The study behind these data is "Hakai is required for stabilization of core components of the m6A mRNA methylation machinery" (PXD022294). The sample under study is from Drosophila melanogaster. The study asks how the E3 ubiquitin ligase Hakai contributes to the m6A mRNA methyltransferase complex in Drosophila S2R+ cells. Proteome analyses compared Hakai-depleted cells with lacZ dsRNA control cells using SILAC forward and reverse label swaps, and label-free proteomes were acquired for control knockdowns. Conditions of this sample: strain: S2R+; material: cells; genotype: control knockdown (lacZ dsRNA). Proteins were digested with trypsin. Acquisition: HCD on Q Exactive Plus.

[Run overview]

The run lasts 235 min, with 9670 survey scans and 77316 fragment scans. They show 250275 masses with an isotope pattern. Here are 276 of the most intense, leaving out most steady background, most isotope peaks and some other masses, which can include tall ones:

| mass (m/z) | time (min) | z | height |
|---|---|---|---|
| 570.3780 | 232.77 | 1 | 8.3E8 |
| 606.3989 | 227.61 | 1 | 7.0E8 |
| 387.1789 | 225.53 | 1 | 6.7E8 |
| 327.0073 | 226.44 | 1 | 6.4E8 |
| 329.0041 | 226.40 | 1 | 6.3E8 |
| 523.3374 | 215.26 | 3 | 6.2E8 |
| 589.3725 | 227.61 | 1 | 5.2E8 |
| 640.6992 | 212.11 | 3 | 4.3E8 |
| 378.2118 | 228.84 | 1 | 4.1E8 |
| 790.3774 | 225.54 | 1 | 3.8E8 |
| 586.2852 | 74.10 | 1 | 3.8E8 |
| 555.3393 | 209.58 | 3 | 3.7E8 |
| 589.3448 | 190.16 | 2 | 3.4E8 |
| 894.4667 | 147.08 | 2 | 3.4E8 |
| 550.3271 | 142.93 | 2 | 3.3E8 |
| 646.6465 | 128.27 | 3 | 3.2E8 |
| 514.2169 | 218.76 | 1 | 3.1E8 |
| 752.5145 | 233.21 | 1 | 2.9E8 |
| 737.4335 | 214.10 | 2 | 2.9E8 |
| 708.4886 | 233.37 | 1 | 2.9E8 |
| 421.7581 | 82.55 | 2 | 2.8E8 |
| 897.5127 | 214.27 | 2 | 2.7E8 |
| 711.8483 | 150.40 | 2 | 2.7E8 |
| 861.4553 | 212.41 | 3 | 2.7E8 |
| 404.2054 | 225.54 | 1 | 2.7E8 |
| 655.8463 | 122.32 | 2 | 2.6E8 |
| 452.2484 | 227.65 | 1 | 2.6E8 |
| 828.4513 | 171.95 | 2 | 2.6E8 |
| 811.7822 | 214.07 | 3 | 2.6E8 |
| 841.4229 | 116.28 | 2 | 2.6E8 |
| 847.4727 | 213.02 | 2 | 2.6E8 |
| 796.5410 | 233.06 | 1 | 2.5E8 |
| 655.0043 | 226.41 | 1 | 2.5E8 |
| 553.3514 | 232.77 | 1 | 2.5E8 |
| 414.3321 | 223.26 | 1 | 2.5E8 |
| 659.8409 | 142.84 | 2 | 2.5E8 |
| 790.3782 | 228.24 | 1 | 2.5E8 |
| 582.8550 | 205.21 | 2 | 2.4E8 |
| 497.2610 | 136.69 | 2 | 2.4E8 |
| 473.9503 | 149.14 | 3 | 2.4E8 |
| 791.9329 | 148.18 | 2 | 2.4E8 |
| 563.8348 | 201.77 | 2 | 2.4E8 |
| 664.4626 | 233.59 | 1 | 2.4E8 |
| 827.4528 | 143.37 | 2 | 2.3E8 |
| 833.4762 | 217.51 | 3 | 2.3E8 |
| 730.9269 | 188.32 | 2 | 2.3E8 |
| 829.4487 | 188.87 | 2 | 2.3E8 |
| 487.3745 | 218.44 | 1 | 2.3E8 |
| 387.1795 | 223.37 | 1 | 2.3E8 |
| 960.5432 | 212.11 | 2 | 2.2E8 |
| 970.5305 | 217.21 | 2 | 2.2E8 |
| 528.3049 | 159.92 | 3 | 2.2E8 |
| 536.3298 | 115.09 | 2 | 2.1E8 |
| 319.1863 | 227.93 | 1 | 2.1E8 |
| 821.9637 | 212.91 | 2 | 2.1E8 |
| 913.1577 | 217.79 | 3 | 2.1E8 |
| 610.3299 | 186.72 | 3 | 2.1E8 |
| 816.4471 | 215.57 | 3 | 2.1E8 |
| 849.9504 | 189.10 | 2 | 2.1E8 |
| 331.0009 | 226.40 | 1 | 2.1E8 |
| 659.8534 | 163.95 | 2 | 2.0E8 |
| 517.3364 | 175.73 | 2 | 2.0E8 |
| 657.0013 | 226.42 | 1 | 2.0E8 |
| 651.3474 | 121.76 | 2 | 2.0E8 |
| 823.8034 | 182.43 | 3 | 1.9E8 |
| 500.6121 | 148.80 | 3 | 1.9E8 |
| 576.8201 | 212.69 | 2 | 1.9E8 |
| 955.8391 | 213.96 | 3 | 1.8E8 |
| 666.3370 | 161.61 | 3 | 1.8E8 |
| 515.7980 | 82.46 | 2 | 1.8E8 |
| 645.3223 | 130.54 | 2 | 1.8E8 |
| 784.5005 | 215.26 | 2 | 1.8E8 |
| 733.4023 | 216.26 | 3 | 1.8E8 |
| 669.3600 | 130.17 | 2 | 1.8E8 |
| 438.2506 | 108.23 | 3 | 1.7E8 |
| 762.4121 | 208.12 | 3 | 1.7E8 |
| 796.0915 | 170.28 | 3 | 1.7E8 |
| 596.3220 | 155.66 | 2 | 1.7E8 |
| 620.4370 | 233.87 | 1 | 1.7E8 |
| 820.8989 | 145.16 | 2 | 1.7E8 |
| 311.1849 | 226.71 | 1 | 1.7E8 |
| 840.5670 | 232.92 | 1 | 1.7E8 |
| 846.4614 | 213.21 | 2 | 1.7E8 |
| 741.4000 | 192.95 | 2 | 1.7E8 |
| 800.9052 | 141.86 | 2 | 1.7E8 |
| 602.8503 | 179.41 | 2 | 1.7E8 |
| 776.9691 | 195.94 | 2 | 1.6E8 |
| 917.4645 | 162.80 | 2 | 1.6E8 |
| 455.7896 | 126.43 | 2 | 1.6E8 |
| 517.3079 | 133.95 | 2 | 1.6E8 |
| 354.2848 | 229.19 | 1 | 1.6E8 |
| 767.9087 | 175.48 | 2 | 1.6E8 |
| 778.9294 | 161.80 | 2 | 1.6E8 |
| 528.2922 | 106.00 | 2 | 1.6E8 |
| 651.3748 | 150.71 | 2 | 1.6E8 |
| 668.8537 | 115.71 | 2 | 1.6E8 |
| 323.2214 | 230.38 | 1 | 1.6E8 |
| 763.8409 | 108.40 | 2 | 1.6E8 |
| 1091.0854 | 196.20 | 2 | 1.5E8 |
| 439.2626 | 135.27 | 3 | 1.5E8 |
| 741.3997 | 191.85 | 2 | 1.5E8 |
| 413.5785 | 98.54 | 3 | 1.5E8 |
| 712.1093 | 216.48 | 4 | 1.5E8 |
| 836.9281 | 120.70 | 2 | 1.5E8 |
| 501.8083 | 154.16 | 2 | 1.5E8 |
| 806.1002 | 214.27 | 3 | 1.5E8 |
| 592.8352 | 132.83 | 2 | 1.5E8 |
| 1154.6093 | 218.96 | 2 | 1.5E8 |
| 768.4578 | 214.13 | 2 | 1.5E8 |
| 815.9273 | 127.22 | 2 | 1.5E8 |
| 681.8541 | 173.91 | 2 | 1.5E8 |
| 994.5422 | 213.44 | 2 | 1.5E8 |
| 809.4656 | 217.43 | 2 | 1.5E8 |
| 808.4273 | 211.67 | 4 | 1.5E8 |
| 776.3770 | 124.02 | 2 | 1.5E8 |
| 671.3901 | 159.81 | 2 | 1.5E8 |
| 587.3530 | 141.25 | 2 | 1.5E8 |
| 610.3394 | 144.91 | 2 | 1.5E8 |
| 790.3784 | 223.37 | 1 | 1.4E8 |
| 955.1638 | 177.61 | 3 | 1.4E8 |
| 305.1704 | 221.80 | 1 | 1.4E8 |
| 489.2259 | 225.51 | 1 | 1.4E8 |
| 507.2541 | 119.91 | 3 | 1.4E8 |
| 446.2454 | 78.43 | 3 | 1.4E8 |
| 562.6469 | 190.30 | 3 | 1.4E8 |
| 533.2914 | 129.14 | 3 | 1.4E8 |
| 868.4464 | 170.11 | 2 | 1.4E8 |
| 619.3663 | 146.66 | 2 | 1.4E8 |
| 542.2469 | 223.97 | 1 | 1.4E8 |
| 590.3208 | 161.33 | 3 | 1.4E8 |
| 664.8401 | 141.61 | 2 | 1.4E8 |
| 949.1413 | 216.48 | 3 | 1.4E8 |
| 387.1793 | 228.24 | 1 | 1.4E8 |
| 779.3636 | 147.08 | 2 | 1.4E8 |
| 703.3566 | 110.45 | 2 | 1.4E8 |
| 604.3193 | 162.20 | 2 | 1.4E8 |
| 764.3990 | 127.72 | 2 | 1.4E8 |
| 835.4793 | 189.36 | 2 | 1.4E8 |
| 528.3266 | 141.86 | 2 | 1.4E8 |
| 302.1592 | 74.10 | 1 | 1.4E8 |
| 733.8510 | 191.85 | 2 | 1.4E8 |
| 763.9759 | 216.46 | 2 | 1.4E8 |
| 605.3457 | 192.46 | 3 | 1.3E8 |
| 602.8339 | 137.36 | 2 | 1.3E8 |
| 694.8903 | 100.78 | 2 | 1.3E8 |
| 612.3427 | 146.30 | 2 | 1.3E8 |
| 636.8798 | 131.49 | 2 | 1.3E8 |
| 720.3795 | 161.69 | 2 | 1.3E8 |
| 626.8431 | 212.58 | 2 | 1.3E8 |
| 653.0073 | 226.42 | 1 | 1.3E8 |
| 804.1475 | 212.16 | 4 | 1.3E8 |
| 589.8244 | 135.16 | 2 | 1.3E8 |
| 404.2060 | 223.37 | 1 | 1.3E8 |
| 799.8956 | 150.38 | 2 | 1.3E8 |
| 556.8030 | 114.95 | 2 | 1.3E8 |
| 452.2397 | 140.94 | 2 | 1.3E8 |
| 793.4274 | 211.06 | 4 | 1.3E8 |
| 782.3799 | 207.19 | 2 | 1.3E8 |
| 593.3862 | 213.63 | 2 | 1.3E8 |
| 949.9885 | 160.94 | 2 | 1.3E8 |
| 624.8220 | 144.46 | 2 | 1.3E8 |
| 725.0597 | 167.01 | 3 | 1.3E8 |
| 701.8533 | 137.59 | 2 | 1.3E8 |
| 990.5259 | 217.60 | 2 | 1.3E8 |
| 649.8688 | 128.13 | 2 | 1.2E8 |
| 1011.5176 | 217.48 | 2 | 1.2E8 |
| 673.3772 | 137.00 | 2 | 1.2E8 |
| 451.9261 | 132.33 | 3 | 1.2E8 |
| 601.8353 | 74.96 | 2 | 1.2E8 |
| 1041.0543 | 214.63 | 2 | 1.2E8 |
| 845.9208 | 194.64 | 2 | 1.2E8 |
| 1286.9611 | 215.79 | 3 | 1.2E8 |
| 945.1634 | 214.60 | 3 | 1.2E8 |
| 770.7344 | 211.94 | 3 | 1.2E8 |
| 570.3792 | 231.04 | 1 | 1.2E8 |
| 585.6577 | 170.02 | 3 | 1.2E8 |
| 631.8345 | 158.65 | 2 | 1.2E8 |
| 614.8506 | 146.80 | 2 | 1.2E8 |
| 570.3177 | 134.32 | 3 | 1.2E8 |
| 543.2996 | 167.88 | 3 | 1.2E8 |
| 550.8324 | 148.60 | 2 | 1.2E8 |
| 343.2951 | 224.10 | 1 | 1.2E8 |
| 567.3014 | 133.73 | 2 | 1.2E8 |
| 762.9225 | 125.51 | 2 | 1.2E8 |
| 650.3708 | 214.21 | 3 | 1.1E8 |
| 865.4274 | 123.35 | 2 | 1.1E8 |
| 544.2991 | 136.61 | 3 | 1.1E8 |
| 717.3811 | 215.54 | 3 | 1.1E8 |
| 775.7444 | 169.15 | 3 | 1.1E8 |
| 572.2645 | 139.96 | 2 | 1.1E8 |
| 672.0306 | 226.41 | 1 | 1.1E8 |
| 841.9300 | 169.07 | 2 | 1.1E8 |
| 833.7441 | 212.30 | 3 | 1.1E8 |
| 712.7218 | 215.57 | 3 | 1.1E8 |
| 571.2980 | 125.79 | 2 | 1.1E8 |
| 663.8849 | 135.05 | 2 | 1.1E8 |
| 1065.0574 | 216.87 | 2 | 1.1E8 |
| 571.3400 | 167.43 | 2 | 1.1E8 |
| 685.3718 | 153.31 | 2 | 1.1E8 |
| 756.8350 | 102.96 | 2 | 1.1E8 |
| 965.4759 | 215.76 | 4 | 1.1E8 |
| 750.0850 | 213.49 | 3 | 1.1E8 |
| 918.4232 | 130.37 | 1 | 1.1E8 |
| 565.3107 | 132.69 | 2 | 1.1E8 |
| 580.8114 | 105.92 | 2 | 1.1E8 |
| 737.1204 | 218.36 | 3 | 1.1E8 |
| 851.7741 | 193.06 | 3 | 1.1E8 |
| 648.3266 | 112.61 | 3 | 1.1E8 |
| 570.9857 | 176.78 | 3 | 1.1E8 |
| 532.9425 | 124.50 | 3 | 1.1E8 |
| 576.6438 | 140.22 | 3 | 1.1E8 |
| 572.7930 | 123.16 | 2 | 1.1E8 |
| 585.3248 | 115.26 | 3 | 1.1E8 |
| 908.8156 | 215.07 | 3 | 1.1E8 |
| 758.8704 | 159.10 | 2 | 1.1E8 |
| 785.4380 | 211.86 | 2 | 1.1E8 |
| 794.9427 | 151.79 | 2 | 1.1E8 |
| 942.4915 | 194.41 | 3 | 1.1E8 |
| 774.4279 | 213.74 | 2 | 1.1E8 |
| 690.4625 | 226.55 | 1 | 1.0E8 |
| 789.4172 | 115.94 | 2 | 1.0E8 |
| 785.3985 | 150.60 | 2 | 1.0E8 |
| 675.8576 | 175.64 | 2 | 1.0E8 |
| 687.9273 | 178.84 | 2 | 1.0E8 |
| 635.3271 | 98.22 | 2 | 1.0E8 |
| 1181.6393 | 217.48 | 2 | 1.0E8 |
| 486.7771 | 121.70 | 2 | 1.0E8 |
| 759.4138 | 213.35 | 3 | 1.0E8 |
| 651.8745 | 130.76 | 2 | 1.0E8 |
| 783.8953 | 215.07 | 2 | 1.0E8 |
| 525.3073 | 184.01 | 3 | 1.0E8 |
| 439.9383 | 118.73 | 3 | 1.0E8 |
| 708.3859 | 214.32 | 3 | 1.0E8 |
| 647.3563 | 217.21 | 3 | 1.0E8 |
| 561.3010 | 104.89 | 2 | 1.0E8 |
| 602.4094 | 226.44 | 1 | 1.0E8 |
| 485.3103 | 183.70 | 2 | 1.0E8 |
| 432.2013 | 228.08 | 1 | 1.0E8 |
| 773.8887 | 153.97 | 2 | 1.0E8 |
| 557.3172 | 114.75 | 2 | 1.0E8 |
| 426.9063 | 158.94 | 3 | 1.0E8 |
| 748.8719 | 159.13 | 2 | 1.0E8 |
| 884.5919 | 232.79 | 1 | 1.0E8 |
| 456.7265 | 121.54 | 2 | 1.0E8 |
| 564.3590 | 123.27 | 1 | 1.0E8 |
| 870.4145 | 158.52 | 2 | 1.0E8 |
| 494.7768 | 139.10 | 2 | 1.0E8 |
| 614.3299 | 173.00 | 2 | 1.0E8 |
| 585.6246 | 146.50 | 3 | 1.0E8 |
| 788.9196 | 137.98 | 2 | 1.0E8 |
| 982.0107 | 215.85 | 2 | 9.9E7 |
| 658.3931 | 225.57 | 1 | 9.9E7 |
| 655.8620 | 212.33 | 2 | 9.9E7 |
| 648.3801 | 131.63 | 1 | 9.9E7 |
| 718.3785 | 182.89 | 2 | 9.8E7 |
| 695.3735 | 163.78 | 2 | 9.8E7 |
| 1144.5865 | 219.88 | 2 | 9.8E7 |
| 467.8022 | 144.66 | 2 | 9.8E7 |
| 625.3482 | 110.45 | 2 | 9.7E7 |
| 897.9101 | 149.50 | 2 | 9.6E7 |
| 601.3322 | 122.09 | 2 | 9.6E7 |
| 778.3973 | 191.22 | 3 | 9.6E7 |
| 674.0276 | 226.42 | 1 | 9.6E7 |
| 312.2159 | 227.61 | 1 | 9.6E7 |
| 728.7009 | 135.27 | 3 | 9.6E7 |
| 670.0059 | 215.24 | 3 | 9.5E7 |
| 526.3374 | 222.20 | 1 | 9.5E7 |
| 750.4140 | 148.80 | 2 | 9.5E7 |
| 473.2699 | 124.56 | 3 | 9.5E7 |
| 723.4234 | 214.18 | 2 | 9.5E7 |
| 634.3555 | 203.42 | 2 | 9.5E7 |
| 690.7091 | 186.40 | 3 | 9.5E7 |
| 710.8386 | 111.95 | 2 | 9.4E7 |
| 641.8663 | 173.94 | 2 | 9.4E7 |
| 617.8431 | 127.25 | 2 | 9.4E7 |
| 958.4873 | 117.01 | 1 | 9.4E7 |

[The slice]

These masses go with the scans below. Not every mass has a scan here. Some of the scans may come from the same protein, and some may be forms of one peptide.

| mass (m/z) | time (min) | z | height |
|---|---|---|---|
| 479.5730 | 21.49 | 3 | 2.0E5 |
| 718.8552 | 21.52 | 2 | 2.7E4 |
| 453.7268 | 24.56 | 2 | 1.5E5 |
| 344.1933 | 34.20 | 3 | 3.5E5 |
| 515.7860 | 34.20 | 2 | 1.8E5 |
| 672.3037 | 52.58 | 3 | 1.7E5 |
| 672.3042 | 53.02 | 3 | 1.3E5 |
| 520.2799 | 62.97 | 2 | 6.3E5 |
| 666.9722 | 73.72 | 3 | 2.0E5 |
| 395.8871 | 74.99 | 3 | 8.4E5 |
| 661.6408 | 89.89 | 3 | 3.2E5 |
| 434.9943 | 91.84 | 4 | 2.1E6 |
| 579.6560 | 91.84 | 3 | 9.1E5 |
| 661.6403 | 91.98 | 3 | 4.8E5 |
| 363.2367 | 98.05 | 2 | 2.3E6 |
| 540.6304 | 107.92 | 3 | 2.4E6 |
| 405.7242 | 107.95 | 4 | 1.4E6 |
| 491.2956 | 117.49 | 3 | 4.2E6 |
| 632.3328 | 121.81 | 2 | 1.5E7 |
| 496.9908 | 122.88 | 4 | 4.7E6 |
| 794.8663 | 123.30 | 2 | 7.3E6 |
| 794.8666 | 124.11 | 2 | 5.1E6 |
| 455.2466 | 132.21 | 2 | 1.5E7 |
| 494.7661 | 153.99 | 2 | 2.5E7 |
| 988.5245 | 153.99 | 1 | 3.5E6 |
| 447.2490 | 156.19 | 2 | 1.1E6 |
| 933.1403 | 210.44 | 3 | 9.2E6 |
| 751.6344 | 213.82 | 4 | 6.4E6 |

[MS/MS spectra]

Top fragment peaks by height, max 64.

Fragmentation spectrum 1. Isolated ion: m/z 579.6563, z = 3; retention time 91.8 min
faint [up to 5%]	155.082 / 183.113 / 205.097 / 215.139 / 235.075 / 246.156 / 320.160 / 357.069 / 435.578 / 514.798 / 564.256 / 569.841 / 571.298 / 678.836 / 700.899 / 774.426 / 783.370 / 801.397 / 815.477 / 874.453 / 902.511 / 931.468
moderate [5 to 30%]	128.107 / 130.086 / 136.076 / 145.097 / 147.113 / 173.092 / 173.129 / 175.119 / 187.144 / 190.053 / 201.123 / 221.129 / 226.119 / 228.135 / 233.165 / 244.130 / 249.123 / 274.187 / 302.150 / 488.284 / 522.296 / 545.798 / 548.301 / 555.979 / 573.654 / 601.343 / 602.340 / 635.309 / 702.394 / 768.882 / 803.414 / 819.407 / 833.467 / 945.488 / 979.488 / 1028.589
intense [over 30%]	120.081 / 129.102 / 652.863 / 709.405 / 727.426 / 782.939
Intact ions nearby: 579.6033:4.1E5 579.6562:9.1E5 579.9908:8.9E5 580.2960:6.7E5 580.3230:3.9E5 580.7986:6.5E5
Match: ATFITLDKIEHHRR (confident)
Protein: Structural maintenance of chromosomes protein (glu, Q9V3A7)
Annotation: 120.08 [imm. F]; 145.10 [a2+]; 155.08 [b2-H2O+]; 173.09 [b2+]; 175.12 [y1+]; 187.14 [internal IT-CO]; 215.14 [internal IT]; 221.13 [internal TF-CO]; 244.13 [internal DK]; 249.12 [internal TF]; 302.15 [b3-H2O+]; 320.16 [b3+]; 488.28 [y7++]; 522.30 [y12+++]; 545.80 [y8++]; 555.98 [y13+++]; 573.65 [p-H2O+++]; 602.34 [y9++]; 652.86 [y10++]; 700.90 [y11-NH3++]; 709.41 [y11++]; 774.43 [y12-NH3++]; 782.94 [y12++]; 833.47 [y13++]

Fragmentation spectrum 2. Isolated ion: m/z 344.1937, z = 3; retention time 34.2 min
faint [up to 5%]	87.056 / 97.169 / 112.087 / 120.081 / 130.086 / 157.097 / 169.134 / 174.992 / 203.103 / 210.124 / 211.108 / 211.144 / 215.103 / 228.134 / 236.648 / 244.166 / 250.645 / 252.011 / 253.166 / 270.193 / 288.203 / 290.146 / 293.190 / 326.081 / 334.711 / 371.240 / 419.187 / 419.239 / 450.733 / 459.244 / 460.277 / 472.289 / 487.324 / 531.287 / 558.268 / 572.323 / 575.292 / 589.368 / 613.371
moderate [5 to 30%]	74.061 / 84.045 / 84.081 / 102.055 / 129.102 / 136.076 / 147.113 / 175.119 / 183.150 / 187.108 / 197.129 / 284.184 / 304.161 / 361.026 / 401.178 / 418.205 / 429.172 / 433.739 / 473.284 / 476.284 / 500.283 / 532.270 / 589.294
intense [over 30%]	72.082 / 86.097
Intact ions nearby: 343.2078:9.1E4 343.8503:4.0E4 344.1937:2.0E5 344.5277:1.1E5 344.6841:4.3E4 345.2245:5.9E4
Match: LRTEINER (confident)
Protein: Structural maintenance of chromosomes protein (glu, Q9V3A7)
Annotation: 74.06 [imm. T]; 84.05 [imm. E-H2O]; 86.10 [imm. L/I]; 87.06 [imm. N]; 102.06 [imm. E]; 112.09 [imm. R-NH3]; 175.12 [y1+]; 250.65 [b4++]; 253.17 [b2-NH3+]; 270.19 [b2+]; 304.16 [y2+]; 371.24 [b3+]; 401.18 [y3-NH3+]; 418.21 [y3+]; 450.73 [y7-NH3++]; 459.24 [y7++]; 472.29 [a4+]; 500.28 [b4+]; 531.29 [y4+]; 613.37 [b5+]

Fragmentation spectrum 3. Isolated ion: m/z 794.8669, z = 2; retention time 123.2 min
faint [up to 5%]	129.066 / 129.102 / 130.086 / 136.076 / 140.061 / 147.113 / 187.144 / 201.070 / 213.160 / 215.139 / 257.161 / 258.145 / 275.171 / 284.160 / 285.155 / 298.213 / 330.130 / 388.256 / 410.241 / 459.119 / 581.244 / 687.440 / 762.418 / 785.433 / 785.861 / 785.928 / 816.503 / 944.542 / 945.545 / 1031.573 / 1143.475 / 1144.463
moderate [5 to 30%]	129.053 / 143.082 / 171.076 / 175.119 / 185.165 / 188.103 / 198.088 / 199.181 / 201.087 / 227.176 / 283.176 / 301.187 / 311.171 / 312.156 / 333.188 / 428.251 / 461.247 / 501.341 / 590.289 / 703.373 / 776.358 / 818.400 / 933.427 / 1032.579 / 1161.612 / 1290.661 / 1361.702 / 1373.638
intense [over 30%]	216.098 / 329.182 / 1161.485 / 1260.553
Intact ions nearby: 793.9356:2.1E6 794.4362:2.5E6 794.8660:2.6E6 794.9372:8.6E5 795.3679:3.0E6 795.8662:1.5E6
Match: NTLVC(+125.05)DDLEQGTR (confident)
Protein: Structural maintenance of chromosomes protein (glu, Q9V3A7)
Annotation: 175.12 [y1+]; 185.17 [internal LV-CO]; 187.14 [internal TL-CO]; 188.10 [a2+]; 198.09 [b2-H2O+]; 213.16 [internal LV]; 215.14 [internal TL]; 216.10 [b2+]; 301.19 [a3+]; 311.17 [b3-H2O+]; 312.16 [b3-NH3+]; 329.18 [b3+]; 333.19 [y3+]; 410.24 [b4-H2O+]; 428.25 [b4+]; 459.12 [internal C(+125.05)DD]; 461.25 [y4+]; 581.24 [y9++]; 590.29 [y5+]; 703.37 [y6+]; 785.86 [p-H2O++]; 818.40 [y7+]; 933.43 [y8+]; 1143.48 [y9-H2O+]; 1144.46 [y9-NH3+]; 1161.49 [y9+]; 1260.55 [y10+]; 1373.64 [y11+]

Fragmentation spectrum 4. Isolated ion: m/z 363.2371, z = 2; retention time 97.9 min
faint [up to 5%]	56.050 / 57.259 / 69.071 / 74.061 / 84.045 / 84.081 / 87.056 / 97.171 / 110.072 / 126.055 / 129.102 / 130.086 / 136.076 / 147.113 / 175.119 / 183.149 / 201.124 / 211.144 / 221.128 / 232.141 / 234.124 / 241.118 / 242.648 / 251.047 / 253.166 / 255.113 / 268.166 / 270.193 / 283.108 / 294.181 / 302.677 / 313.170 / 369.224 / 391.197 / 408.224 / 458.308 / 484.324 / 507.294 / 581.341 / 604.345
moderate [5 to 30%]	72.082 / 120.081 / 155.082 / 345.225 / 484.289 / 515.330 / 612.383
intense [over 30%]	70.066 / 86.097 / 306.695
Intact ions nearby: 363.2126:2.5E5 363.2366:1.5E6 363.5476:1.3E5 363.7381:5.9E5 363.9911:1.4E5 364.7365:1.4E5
Match: IPGILGR (confident)
Protein: Structural maintenance of chromosomes protein (glu, Q9V3A7)
Annotation: 70.07 [imm. P]; 86.10 [imm. L/I]; 155.08 [internal PG]; 175.12 [y1+]; 183.15 [a2+]; 211.14 [b2+]; 232.14 [y2+]; 268.17 [b3+]; 306.70 [y6++]; 345.23 [y3+]; 458.31 [y4+]; 515.33 [y5+]; 612.38 [y6+]

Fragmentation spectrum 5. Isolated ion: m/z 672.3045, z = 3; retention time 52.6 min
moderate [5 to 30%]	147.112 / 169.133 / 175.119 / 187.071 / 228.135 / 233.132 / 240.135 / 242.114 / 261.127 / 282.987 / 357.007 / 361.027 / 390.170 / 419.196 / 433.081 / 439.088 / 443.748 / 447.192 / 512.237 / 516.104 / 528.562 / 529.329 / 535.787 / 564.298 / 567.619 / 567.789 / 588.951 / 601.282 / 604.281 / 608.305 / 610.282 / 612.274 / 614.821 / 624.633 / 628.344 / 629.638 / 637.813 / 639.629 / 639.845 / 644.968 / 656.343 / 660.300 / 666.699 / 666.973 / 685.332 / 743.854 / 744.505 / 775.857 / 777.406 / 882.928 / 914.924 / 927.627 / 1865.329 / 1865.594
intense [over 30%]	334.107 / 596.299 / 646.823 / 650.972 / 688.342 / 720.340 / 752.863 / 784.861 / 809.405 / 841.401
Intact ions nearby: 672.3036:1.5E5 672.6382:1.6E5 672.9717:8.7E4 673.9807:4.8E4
Match: GEM(+15.99)IEM(+31.99)TGTMSGGGSRPIR (doubtful); or GEM(+15.99)IEMTGTM(+31.99)SGGGSRPIR (doubtful)
Protein: Structural maintenance of chromosomes protein (glu, Q9V3A7), if the peptide is right
Annotation, taking the likeliest candidate: 175.12 [y1+]; 187.07 [b2+]; 334.11 [b3+]; 390.17 [internal EM(+15.99)I]; 419.20 [a4+]; 443.75 [y9++]; 447.19 [b4+]; 512.24 [b5-CH4SO+]; 610.28 [y17+++]; 650.97 [p-CH4SO+++]; 720.34 [y14++]; 775.86 [y15-H2O++]; 784.86 [y15++]; 841.40 [y16++]; 882.93 [y17-CH4SO++]; 914.92 [y17++]

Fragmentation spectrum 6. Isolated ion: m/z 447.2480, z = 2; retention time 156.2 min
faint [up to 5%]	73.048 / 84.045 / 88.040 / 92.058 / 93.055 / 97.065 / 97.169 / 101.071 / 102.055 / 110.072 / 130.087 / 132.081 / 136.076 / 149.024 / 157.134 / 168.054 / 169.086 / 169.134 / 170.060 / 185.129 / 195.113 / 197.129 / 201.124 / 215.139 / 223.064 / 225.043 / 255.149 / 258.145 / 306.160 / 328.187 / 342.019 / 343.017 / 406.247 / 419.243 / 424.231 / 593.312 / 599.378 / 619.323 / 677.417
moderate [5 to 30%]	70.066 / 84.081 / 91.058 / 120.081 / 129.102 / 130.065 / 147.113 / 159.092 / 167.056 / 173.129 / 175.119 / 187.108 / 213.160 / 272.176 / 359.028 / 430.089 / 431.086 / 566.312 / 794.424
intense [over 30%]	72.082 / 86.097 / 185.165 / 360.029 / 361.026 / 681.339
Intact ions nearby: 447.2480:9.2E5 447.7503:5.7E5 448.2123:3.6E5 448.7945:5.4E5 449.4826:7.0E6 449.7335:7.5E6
Match: VLDFLMR (confident)
Protein: Structural maintenance of chromosomes protein (glu, Q9V3A7)
Annotation: 72.08 [imm. V]; 86.10 [imm. L/I]; 88.04 [imm. D]; 120.08 [imm. F]; 175.12 [y1+]; 185.17 [a2+]; 213.16 [b2+]; 306.16 [y2+]; 328.19 [b3+]; 419.24 [y3+]; 566.31 [y4+]; 681.34 [y5+]; 794.42 [y6+]

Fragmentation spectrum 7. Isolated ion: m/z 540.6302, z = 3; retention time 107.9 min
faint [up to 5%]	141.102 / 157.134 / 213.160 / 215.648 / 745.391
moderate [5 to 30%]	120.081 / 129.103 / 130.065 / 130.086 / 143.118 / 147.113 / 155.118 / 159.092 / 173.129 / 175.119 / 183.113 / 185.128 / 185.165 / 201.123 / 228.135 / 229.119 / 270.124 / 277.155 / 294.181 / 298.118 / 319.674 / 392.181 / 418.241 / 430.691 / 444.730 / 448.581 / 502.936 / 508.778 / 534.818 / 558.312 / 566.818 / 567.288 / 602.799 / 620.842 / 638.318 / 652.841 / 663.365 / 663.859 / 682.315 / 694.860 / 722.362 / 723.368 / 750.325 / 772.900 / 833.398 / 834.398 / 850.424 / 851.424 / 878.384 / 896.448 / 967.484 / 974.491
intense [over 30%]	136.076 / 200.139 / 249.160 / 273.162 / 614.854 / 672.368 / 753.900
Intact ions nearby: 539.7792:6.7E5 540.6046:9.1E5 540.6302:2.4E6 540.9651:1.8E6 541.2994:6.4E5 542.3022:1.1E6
Match: LYDLVKVEDDRVR (confident)
Protein: Structural maintenance of chromosomes protein (glu, Q9V3A7)
Annotation: 136.08 [imm. Y]; 175.12 [y1+]; 185.17 [internal LV-CO]; 201.12 [internal DL-CO]; 213.16 [internal LV]; 215.65 [y3++]; 229.12 [internal DL]; 249.16 [a2+]; 273.16 [y4++]; 277.16 [b2+]; 392.18 [b3+]; 444.73 [y7++]; 448.58 [y11+++]; 502.94 [y12+++]; 508.78 [y8++]; 558.31 [y9++]; 614.85 [y10++]; 663.37 [y11-H2O++]; 663.86 [y11-NH3++]; 672.37 [y11++]; 745.39 [y12-NH3++]; 753.90 [y12++]

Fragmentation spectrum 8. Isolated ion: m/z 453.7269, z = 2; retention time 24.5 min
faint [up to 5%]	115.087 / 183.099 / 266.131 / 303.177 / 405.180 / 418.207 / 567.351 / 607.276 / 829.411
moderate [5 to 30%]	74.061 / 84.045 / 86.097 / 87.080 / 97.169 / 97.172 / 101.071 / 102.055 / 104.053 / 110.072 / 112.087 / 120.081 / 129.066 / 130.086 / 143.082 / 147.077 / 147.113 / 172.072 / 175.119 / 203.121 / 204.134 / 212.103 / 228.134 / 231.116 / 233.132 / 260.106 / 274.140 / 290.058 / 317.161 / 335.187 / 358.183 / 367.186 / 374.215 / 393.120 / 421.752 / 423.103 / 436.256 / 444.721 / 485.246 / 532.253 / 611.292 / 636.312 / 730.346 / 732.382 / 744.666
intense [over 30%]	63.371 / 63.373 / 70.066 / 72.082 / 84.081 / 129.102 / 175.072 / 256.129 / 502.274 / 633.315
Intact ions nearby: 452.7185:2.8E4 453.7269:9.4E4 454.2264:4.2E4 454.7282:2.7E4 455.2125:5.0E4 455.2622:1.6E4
Match: SSVMQAQR (confident)
Protein: Structural maintenance of chromosomes protein (glu, Q9V3A7)
Annotation: 72.08 [imm. V]; 84.05 [imm. Q-NH3]; 101.07 [imm. Q]; 104.05 [imm. M]; 112.09 [imm. R-NH3]; 147.08 [a2+]; 175.07 [b2+]; 175.12 [y1+]; 203.12 [internal VM-CO]; 231.12 [internal VM]; 256.13 [b3-H2O+]; 260.11 [internal MQ]; 274.14 [b3+]; 303.18 [y2+]; 317.16 [y5++]; 358.18 [y6-NH3++]; 374.22 [y3+]; 405.18 [b4+]; 444.72 [p-H2O++]; 485.25 [y4-NH3+]; 502.27 [y4+]; 633.32 [y5+]; 732.38 [y6+]

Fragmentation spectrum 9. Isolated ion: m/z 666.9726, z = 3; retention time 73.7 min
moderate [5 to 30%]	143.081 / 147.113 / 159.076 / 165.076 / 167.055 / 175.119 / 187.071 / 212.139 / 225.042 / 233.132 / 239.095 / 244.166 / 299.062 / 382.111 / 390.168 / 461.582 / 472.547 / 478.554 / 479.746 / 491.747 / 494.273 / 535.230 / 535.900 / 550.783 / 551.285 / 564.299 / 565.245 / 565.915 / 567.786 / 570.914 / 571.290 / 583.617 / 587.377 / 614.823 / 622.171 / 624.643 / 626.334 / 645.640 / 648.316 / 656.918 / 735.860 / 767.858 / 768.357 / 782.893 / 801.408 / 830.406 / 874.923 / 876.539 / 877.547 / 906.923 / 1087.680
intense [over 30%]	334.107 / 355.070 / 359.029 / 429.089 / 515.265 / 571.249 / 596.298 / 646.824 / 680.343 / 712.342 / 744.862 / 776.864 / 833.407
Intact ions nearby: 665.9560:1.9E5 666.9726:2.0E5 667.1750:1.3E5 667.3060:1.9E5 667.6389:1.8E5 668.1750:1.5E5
Match: GEM(+15.99)IEMTGTM(+15.99)SGGGSRPIR (fairly confident)
Protein: Structural maintenance of chromosomes protein (glu, Q9V3A7)
Annotation: 159.08 [a2+]; 175.12 [y1+]; 187.07 [b2+]; 334.11 [b3+]; 390.17 [internal EM(+15.99)I]; 564.30 [y12-CH4SO++]; 567.79 [y11++]; 596.30 [y12++]; 614.82 [y13-CH4SO++]; 645.64 [p-CH4SO+++]; 646.82 [y13++]; 680.34 [y14-CH4SO++]; 712.34 [y14++]; 744.86 [y15-CH4SO++]; 767.86 [y15-H2O++]; 768.36 [y15-NH3++]; 776.86 [y15++]; 801.41 [y16-CH4SO++]; 833.41 [y16++]; 874.92 [y17-CH4SO++]; 906.92 [y17++]

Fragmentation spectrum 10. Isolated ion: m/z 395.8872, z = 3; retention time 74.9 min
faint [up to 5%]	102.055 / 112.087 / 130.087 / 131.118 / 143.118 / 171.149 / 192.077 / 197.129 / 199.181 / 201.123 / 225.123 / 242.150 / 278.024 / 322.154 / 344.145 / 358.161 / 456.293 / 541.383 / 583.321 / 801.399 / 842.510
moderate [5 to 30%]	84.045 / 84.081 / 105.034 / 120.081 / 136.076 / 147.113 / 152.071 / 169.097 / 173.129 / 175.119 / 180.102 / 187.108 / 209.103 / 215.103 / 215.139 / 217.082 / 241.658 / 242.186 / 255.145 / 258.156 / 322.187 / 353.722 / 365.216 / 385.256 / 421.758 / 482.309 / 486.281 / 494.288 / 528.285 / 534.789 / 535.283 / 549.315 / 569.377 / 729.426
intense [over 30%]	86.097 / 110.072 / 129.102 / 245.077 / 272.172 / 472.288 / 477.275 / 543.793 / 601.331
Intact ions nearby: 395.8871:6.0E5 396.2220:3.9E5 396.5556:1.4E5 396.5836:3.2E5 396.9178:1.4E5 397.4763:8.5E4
Match: VDELKESIPR (confident)
Protein: Structural maintenance of chromosomes protein (glu, Q9V3A7)
Annotation: 84.05 [imm. E-H2O]; 84.08 [imm. K-NH3]; 86.10 [imm. L/I]; 102.06 [imm. E]; 112.09 [imm. R-NH3]; 173.13 [internal SI-CO]; 175.12 [y1+]; 187.11 [a2+]; 201.12 [internal SI]; 215.10 [b2+]; 217.08 [internal ES]; 242.19 [internal LK]; 245.08 [internal DE]; 255.15 [y2-NH3+]; 272.17 [y2+]; 344.15 [b3+]; 358.16 [internal DEL]; 365.22 [y6++]; 385.26 [y3+]; 421.76 [y7++]; 472.29 [y4+]; 477.28 [y8-H2O++]; 486.28 [y8++]; 534.79 [y9-H2O++]; 535.28 [y9-NH3++]; 543.79 [y9++]; 583.32 [y5-H2O+]; 601.33 [y5+]; 729.43 [y6+]; 801.40 [b7+]; 842.51 [y7+]

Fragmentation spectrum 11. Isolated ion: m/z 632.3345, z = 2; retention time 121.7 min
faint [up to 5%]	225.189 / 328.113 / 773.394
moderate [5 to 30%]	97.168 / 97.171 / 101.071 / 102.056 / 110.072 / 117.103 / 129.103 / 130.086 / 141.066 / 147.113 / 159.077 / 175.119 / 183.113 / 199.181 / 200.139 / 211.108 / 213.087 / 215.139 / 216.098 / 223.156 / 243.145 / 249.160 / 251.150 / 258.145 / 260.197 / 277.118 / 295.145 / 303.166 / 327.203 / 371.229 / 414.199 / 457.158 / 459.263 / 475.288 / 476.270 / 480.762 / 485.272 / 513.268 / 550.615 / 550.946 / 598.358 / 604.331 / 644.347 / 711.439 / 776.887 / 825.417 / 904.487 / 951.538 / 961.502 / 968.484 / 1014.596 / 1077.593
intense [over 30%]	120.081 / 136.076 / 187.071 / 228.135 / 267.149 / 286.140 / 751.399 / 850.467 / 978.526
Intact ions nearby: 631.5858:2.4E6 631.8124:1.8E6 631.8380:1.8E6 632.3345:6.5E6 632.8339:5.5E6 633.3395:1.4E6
Match: GEVQVFESQLK (confident)
Protein: Structural maintenance of chromosomes protein (glu, Q9V3A7)
Annotation: 101.07 [imm. Q]; 102.06 [imm. E]; 120.08 [imm. F]; 129.10 [y1-H2O+]; 130.09 [y1-NH3+]; 147.11 [y1+]; 159.08 [a2+]; 187.07 [b2+]; 200.14 [internal VQ-CO]; 216.10 [internal SQ]; 228.14 [internal VQ]; 258.15 [a3+]; 260.20 [y2+]; 277.12 [internal FE]; 286.14 [b3+]; 327.20 [internal VQV]; 371.23 [y3-NH3+]; 414.20 [b4+]; 475.29 [y4+]; 480.76 [y8-H2O++]; 485.27 [a5+]; 513.27 [b5+]; 604.33 [y5+]; 751.40 [y6+]; 850.47 [y7+]; 961.50 [y8-NH3+]; 978.53 [y8+]; 1077.59 [y9+]

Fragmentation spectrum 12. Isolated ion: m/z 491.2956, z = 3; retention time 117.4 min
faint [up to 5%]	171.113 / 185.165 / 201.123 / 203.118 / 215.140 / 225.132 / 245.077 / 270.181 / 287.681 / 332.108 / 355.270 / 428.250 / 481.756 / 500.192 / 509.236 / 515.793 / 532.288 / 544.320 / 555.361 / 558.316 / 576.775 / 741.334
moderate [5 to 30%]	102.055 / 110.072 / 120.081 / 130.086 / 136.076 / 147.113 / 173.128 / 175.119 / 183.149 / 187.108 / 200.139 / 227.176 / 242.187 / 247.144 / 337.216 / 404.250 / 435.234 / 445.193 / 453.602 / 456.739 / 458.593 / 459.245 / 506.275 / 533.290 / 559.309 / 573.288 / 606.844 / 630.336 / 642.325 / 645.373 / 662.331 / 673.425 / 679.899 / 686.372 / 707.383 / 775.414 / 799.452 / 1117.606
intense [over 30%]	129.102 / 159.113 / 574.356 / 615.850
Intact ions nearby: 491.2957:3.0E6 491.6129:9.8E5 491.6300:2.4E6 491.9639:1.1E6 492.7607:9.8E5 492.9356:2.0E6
Match: LKLSDELVGLKEK (confident)
Protein: Structural maintenance of chromosomes protein (glu, Q9V3A7)
Annotation: 102.06 [imm. E]; 129.10 [y1-H2O+]; 130.09 [y1-NH3+]; 147.11 [y1+]; 242.19 [b2+]; 270.18 [internal LVG]; 287.68 [y5++]; 332.11 [internal SDE]; 337.22 [y6++]; 355.27 [b3+]; 404.25 [y3+]; 428.25 [internal GLKE]; 445.19 [internal LSDE]; 453.60 [y12+++]; 515.79 [y9++]; 559.31 [y10++]; 574.36 [y5+]; 606.84 [y11-H2O++]; 615.85 [y11++]; 673.43 [y6+]; 679.90 [y12++]; 686.37 [b6+]; 799.45 [b7+]; 1117.61 [y10+]

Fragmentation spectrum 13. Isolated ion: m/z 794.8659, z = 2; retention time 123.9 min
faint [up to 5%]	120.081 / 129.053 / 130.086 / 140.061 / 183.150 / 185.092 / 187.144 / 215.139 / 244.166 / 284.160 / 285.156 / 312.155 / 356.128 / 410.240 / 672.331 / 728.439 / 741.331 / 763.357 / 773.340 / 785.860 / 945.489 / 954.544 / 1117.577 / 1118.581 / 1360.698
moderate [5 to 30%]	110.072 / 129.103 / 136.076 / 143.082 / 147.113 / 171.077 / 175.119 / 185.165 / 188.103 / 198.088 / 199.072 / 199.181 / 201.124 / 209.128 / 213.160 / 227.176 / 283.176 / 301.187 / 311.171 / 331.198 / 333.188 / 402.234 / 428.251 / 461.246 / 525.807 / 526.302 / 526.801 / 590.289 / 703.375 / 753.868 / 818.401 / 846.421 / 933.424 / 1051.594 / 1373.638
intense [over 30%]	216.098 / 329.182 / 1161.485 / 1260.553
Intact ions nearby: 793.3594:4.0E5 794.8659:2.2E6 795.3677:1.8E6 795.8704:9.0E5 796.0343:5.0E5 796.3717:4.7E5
The same precursor as scan 3. The peaks in common include that scan's y4+, y5+, y6+, y7+, y8+, y9+, y10+ and y11+.
Match: NTLVC(+125.05)DDLEQGTR (confident)
Protein: Structural maintenance of chromosomes protein (glu, Q9V3A7)
Annotation: 175.12 [y1+]; 185.17 [internal LV-CO]; 187.14 [internal TL-CO]; 188.10 [a2+]; 198.09 [b2-H2O+]; 199.07 [b2-NH3+]; 213.16 [internal LV]; 215.14 [internal TL]; 216.10 [b2+]; 301.19 [a3+]; 311.17 [b3-H2O+]; 312.16 [b3-NH3+]; 329.18 [b3+]; 333.19 [y3+]; 410.24 [b4-H2O+]; 428.25 [b4+]; 461.25 [y4+]; 590.29 [y5+]; 703.38 [y6+]; 785.86 [p-H2O++]; 818.40 [y7+]; 933.42 [y8+]; 1161.49 [y9+]; 1260.55 [y10+]; 1373.64 [y11+]

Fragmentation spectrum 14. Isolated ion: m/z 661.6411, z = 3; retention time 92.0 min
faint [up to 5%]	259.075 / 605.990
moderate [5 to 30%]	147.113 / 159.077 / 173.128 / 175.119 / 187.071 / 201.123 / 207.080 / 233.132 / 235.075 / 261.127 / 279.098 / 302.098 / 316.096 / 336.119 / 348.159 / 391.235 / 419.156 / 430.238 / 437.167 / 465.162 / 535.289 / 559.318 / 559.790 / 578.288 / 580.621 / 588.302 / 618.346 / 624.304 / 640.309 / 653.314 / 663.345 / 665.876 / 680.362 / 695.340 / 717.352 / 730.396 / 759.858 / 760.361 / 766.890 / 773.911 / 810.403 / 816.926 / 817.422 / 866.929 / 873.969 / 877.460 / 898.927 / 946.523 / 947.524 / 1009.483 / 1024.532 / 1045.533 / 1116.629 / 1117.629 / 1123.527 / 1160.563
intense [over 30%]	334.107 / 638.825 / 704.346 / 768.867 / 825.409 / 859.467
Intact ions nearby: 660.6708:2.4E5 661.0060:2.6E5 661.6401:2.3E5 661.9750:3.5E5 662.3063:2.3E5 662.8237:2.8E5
Compared with scan 9, the neutral mass is about 15.99 Da lighter. The peaks in common include that scan's b2+, b3+ and y1+. Moved by the same mass, divided by the ion's charge: that scan's y11++ to 559.79, y12++ to 588.30, y13++ to 638.83, y14++ to 704.35, y15++ to 768.87.
Match: GEM(+15.99)IEMTGTMSGGGSRPIR (fairly confident)
Protein: Structural maintenance of chromosomes protein (glu, Q9V3A7)
Annotation: 159.08 [a2+]; 175.12 [y1+]; 187.07 [b2+]; 233.13 [internal M(+15.99)I-CO]; 261.13 [internal M(+15.99)I]; 316.10 [b3-H2O+]; 334.11 [b3+]; 419.16 [internal EMTG]; 559.79 [y11++]; 588.30 [y12++]; 638.83 [y13++]; 640.31 [p-CH4SO+++]; 695.34 [y14-H2O++]; 704.35 [y14++]; 759.86 [y15-H2O++]; 760.36 [y15-H2O++ isotope]; 768.87 [y15++]; 825.41 [y16++]; 866.93 [y17-CH4SO++]; 898.93 [y17++]

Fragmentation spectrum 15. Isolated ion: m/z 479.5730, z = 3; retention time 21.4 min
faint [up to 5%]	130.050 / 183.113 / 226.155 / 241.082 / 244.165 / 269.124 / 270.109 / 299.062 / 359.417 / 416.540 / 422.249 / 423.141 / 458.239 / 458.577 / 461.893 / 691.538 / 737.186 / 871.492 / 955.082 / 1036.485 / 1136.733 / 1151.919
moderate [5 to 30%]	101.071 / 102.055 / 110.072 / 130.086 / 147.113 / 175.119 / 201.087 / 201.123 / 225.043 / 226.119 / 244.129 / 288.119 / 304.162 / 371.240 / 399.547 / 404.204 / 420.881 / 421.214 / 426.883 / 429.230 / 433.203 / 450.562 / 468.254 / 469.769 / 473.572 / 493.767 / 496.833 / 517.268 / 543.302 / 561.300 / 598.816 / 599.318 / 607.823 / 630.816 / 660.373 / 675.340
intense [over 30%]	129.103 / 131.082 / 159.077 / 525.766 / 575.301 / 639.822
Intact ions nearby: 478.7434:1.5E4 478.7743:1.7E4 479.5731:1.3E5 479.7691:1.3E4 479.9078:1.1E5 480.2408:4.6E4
Match: SAEVDKM(+15.99)VKEER (confident)
Protein: Structural maintenance of chromosomes protein (glu, Q9V3A7)
Annotation: 102.06 [imm. E]; 131.08 [a2+]; 159.08 [b2+]; 175.12 [y1+]; 201.09 [internal AE]; 244.13 [internal DK]; 270.11 [b3-H2O+]; 288.12 [b3+]; 304.16 [y2+]; 404.20 [y6++]; 426.88 [y10+++]; 433.20 [y3+]; 450.56 [y11+++]; 458.24 [p-CH4SO+++]; 458.58 [p-CH4SO+++ isotope]; 468.25 [y7++]; 473.57 [p-H2O+++]; 493.77 [y8-CH4SO++]; 525.77 [y8++]; 543.30 [y9-CH4SO++]; 561.30 [y4+]; 575.30 [y9++]; 607.82 [y10-CH4SO++]; 630.82 [y10-H2O++]; 639.82 [y10++]; 660.37 [y5+]; 675.34 [y11++]

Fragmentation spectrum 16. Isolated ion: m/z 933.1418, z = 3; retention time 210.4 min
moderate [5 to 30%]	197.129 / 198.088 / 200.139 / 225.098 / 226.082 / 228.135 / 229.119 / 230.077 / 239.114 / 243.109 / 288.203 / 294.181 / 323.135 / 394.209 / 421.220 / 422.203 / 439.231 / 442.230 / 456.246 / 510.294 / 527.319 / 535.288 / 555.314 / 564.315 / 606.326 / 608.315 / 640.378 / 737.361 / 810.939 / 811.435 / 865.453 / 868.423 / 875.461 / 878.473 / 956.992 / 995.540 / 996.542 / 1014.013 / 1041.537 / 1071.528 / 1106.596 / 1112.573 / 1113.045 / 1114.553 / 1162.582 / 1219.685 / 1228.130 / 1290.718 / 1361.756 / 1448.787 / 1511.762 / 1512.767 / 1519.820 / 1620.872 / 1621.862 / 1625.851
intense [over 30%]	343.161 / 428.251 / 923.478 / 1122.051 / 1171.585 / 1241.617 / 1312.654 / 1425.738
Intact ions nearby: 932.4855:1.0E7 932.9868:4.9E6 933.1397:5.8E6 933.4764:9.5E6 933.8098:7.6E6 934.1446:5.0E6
Match: LDNIVTDNYETASAAIGALKEYNVGR (confident)
Protein: Structural maintenance of chromosomes protein (glu, Q9V3A7)
Annotation: 200.14 [internal NI-CO]; 228.14 [internal NI]; 229.12 [b2+]; 230.08 [internal DN]; 343.16 [b3+]; 428.25 [a4+]; 442.23 [internal DNIV]; 456.25 [b4+]; 527.32 [a5+]; 555.31 [b5+]; 608.32 [y5+]; 737.36 [y6+]; 810.94 [y16++]; 811.44 [y16++ isotope]; 865.45 [y7+]; 875.46 [y17++]; 956.99 [y18++]; 1014.01 [y19++]; 1071.53 [y20++]; 1106.60 [y10+]; 1113.05 [y21-H2O++]; 1122.05 [y21++]; 1162.58 [y22-H2O++]; 1171.59 [y22++]; 1219.69 [y11+]; 1228.13 [y23++]; 1290.72 [y12+]; 1361.76 [y13+]; 1448.79 [y14+]; 1519.82 [y15+]; 1620.87 [y16+]

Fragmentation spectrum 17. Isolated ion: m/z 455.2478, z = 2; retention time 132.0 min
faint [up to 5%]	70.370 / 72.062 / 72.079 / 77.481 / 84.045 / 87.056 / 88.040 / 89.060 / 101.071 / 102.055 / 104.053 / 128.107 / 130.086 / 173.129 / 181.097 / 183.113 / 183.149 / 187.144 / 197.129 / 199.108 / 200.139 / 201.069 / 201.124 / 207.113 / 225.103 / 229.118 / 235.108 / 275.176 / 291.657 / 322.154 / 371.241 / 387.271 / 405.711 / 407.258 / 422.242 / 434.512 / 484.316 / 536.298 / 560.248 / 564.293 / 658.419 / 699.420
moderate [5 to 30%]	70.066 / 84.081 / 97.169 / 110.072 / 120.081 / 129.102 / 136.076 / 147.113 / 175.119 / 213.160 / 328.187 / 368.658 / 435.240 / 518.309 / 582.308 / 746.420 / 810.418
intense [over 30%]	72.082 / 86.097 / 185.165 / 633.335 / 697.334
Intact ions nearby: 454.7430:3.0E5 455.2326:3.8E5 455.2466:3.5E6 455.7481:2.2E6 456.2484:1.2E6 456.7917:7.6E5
Compared with scan 6, this peptide measures about 16.00 Da heavier. Shared peaks include that scan's b2+, b3+ and y1+. Moved by the same mass: scan 6's y2+ to 322.15, y3+ to 435.24, y4+ to 582.31, y5+ to 697.33, y6+ to 810.42.
Match: VLDFLM(+15.99)R (confident)
Protein: Structural maintenance of chromosomes protein (glu, Q9V3A7)
Annotation: 72.08 [imm. V]; 86.10 [imm. L/I]; 88.04 [imm. D]; 104.05 [imm. M]; 120.08 [imm. F]; 175.12 [y1+]; 185.17 [a2+]; 201.12 [internal LD-CO]; 213.16 [b2+]; 229.12 [internal LD]; 291.66 [y4++]; 322.15 [y2+]; 328.19 [b3+]; 371.24 [y3-CH4SO+]; 405.71 [y6++]; 435.24 [y3+]; 518.31 [y4-CH4SO+]; 564.29 [y4-H2O+]; 582.31 [y4+]; 633.34 [y5-CH4SO+]; 697.33 [y5+]; 746.42 [y6-CH4SO+]; 810.42 [y6+]

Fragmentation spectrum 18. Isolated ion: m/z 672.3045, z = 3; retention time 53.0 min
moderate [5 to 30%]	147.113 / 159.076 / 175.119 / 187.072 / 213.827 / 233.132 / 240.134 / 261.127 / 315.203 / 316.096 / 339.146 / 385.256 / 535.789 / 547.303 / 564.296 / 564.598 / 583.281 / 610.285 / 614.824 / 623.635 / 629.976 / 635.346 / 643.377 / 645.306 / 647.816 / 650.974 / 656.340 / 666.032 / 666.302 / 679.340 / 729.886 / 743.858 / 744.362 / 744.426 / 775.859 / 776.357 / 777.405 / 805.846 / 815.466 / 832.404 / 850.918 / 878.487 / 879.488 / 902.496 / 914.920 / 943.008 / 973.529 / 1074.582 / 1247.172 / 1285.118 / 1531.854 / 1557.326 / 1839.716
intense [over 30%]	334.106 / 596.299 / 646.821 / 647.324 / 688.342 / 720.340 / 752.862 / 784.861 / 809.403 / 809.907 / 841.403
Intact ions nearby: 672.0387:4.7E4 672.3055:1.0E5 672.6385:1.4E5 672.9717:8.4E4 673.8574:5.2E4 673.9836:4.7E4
Match: GEM(+15.99)IEMTGTM(+31.99)SGGGSRPIR (doubtful); or GEM(+15.99)IEM(+31.99)TGTMSGGGSRPIR (doubtful)
Protein: Structural maintenance of chromosomes protein (glu, Q9V3A7), if the peptide is right
Annotation, taking the likeliest candidate: 159.08 [a2+]; 175.12 [y1+]; 187.07 [b2+]; 316.10 [b3-H2O+]; 334.11 [b3+]; 385.26 [y3+]; 610.29 [y17+++]; 650.97 [p-CH4SO+++]; 666.30 [p-H2O+++]; 720.34 [y14++]; 775.86 [y15-H2O++]; 776.36 [y15-H2O++ isotope]; 784.86 [y15++]; 832.40 [y16-H2O++]; 841.40 [y16++]; 914.92 [y17++]

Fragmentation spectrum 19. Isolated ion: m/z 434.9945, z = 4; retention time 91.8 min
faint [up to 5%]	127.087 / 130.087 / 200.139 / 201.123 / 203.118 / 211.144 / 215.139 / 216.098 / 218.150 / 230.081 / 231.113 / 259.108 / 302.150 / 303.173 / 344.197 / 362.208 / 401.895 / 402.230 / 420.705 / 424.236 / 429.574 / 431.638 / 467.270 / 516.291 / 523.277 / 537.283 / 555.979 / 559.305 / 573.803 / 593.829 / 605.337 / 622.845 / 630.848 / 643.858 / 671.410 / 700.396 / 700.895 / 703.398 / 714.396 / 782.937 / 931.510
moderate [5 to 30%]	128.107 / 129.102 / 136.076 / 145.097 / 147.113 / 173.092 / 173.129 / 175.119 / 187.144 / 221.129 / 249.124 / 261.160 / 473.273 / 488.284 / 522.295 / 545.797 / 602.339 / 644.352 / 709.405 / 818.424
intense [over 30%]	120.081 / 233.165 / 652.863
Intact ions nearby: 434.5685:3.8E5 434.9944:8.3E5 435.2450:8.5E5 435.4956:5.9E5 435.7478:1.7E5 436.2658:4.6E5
The same neutral mass as scan 1, in a different charge state and at about the same time. Recurring here: that scan's y7++, y8++, y9++, y10++, y11++, y12++, y12+++ and y13+++.
Match: ATFITLDKIEHHRR (confident)
Protein: Structural maintenance of chromosomes protein (glu, Q9V3A7)
Annotation: 120.08 [imm. F]; 145.10 [a2+]; 173.09 [b2+]; 175.12 [y1+]; 187.14 [internal IT-CO]; 215.14 [internal IT]; 221.13 [internal TF-CO]; 231.11 [internal TF-H2O]; 233.17 [internal FI-CO]; 249.12 [internal TF]; 261.16 [internal FI]; 302.15 [b3-H2O+]; 303.17 [y4++]; 344.20 [internal TFI-H2O]; 362.21 [internal TFI]; 401.90 [y9+++]; 402.23 [y9+++ isotope]; 424.24 [y6++]; 473.27 [y11+++]; 488.28 [y7++]; 522.30 [y12+++]; 537.28 [y8-NH3++]; 545.80 [y8++]; 555.98 [y13+++]; 593.83 [y9-NH3++]; 602.34 [y9++]; 605.34 [y4+]; 643.86 [y10-H2O++]; 644.35 [y10-NH3++]; 652.86 [y10++]; 700.40 [y11-H2O++]; 700.90 [y11-NH3++]; 709.41 [y11++]; 782.94 [y12++]

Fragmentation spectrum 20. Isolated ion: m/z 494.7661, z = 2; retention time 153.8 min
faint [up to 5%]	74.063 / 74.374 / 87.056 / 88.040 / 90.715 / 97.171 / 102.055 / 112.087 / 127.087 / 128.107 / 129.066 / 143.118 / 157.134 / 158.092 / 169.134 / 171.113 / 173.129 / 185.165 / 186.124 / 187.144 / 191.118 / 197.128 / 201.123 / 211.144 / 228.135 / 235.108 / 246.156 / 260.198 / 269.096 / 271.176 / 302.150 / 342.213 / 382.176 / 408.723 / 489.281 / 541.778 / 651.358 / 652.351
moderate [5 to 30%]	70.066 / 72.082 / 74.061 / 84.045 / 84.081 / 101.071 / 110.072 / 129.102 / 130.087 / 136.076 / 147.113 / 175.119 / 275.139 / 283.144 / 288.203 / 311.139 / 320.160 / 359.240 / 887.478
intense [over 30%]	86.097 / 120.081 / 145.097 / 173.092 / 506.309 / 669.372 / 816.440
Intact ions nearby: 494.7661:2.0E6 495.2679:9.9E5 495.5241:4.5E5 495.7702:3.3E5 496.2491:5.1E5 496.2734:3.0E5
Match: TAFYFALR (confident)
Protein: Structural maintenance of chromosomes protein (glu, Q9V3A7)
Annotation: 74.06 [a1+]; 86.10 [imm. L/I]; 112.09 [imm. R-NH3]; 120.08 [imm. F]; 136.08 [imm. Y]; 145.10 [a2+]; 158.09 [y1-NH3+]; 173.09 [b2+]; 175.12 [y1+]; 271.18 [y2-NH3+]; 283.14 [internal FY-CO]; 288.20 [y2+]; 302.15 [b3-H2O+]; 311.14 [internal FY]; 320.16 [b3+]; 342.21 [y3-NH3+]; 359.24 [y3+]; 382.18 [internal AFY]; 408.72 [y6++]; 489.28 [y4-NH3+]; 506.31 [y4+]; 652.35 [y5-NH3+]; 669.37 [y5+]; 816.44 [y6+]; 887.48 [y7+]

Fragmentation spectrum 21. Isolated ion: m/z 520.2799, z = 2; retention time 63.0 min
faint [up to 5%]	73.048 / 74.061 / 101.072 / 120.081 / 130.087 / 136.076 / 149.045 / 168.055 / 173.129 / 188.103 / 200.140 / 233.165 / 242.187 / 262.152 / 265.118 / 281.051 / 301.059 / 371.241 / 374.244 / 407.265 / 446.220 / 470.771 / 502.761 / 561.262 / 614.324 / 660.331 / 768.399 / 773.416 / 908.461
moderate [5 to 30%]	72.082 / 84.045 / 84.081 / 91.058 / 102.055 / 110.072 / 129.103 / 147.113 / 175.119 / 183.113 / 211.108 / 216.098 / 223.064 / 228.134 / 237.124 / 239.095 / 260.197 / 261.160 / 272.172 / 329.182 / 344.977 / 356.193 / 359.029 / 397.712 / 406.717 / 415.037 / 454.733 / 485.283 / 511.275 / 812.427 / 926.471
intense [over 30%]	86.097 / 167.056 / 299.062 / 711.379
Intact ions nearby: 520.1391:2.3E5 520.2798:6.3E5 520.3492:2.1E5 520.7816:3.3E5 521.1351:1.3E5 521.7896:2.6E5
Match: INTPENVPR (confident)
Protein: Structural maintenance of chromosomes protein (glu, Q9V3A7)
Annotation: 72.08 [imm. V]; 74.06 [imm. T]; 84.05 [imm. E-H2O]; 86.10 [imm. L/I]; 102.06 [imm. E]; 175.12 [y1+]; 188.10 [internal NT-CO]; 200.14 [a2+]; 211.11 [b2-NH3+]; 216.10 [internal NT]; 228.13 [b2+]; 272.17 [y2+]; 329.18 [b3+]; 356.19 [y6++]; 371.24 [y3+]; 397.71 [y7-H2O++]; 406.72 [y7++]; 454.73 [y8-H2O++]; 485.28 [y4+]; 511.28 [p-H2O++]; 614.32 [y5+]; 711.38 [y6+]; 812.43 [y7+]; 908.46 [y8-H2O+]; 926.47 [y8+]

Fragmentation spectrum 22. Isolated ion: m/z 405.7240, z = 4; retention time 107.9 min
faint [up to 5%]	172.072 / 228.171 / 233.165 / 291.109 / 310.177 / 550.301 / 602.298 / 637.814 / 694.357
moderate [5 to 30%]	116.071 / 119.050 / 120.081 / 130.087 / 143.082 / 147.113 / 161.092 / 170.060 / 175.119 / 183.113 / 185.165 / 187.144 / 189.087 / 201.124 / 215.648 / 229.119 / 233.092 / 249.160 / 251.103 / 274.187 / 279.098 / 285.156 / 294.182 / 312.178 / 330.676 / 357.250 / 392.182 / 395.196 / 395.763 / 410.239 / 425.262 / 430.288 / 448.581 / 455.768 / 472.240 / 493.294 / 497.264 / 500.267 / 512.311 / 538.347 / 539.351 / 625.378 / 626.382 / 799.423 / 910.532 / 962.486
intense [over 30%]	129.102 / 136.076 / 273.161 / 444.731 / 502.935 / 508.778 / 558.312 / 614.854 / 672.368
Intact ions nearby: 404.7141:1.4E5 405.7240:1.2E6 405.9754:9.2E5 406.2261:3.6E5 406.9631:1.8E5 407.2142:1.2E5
The same neutral mass as scan 7, in a different charge state and at about the same time. Shared peaks include that scan's y4++, y7++, y8++, y9++, y10++, y11++, y11+++ and y12+++.
Match: LYDLVKVEDDRVR (confident)
Protein: Structural maintenance of chromosomes protein (glu, Q9V3A7)
Annotation: 136.08 [imm. Y]; 175.12 [y1+]; 201.12 [internal DL-CO]; 215.65 [y3++]; 228.17 [internal VK]; 229.12 [internal DL]; 249.16 [a2+]; 251.10 [internal YD-CO]; 273.16 [y4++]; 274.19 [y2+]; 279.10 [internal YD]; 330.68 [y5++]; 392.18 [b3+]; 395.20 [y6++]; 410.24 [y10+++]; 430.29 [y3+]; 444.73 [y7++]; 448.58 [y11+++]; 472.24 [internal KVED]; 500.27 [y8-NH3++]; 502.94 [y12+++]; 508.78 [y8++]; 558.31 [y9++]; 614.85 [y10++]; 672.37 [y11++]

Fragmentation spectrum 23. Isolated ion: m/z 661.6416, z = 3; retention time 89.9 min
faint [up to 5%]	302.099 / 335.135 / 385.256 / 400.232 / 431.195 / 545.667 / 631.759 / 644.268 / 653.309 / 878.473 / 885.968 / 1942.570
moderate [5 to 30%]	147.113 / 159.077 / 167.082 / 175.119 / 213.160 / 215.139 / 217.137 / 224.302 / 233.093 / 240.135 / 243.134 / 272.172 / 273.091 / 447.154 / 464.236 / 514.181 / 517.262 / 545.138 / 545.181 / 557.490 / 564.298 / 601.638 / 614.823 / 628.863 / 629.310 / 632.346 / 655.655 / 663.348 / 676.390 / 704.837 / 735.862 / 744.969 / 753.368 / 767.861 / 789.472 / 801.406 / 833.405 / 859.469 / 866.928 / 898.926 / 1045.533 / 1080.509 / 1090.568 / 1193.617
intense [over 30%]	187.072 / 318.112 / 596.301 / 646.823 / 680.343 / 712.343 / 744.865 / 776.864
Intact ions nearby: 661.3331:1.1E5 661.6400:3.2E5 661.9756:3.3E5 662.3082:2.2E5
The same precursor as scan 14, but 2 min earlier. A modification may sit on another residue here, which would move the fragments between the two sites. Recurring here: that scan's b2+, y1+ and y17++.
Match: GEMIEMTGTM(+15.99)SGGGSRPIR (confident)
Protein: Structural maintenance of chromosomes protein (glu, Q9V3A7)
Annotation: 159.08 [a2+]; 175.12 [y1+]; 187.07 [b2+]; 215.14 [internal IE-CO]; 233.09 [internal MT]; 243.13 [internal IE]; 318.11 [b3+]; 385.26 [y3+]; 400.23 [y8++]; 431.20 [b4+]; 517.26 [y10++]; 564.30 [y12-CH4SO++]; 596.30 [y12++]; 614.82 [y13-CH4SO++]; 646.82 [y13++]; 680.34 [y14-CH4SO++]; 712.34 [y14++]; 744.87 [y15-CH4SO++]; 767.86 [y15-H2O++]; 776.86 [y15++]; 801.41 [y16-CH4SO++]; 833.41 [y16++]; 866.93 [y17-CH4SO++]; 898.93 [y17++]

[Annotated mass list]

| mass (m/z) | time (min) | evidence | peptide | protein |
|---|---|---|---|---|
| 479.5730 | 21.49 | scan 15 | SAEVDKM(+15.99)VKEER | glu |
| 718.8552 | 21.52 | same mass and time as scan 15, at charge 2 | SAEVDKM(+15.99)VKEER | glu |
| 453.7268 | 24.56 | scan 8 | SSVMQAQR | glu |
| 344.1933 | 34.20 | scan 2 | LRTEINER | glu |
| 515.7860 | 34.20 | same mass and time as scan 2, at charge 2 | LRTEINER | glu |
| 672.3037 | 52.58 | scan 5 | GEM(+15.99)IEM(+31.99)TGTMSGGGSRPIR (only a guess) | glu, if the peptide is right |
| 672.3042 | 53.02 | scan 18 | GEM(+15.99)IEMTGTM(+31.99)SGGGSRPIR (only a guess) | glu, if the peptide is right |
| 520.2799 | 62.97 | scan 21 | INTPENVPR | glu |
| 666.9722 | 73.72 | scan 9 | GEM(+15.99)IEMTGTM(+15.99)SGGGSRPIR | glu |
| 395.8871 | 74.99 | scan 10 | VDELKESIPR | glu |
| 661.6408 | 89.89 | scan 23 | GEMIEMTGTM(+15.99)SGGGSRPIR | glu |
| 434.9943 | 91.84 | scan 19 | ATFITLDKIEHHRR | glu |
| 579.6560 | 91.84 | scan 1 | ATFITLDKIEHHRR | glu |
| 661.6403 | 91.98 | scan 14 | GEM(+15.99)IEMTGTMSGGGSRPIR | glu |
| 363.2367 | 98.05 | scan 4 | IPGILGR | glu |
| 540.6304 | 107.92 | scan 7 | LYDLVKVEDDRVR | glu |
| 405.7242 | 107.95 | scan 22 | LYDLVKVEDDRVR | glu |
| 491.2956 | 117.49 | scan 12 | LKLSDELVGLKEK | glu |
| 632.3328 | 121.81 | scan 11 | GEVQVFESQLK | glu |
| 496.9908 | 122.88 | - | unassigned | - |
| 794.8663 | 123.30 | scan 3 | NTLVC(+125.05)DDLEQGTR | glu |
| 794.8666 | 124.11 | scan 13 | NTLVC(+125.05)DDLEQGTR | glu |
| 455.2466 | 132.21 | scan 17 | VLDFLM(+15.99)R | glu |
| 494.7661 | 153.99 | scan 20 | TAFYFALR | glu |
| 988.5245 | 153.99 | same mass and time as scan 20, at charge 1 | TAFYFALR | glu |
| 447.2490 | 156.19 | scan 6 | VLDFLMR | glu |
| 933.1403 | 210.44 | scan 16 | LDNIVTDNYETASAAIGALKEYNVGR | glu |
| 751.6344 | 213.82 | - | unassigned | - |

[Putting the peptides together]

- Scans 1, 2, 3, 4, 6, 7, 8, 9, 10, 11, 12, 13, 14, 15, 16, 17, 19, 20, 21, 22 and 23: 15 peptides of Structural maintenance of chromosomes protein (glu, Q9V3A7). These scans cover residues 484-496, 502-512, 546-555, 564-575, 584-599, 604-610, 617-623, 645-684, 690-732 and 747-765 of its 1409 residues. Scans 5 and 18 may belong here too.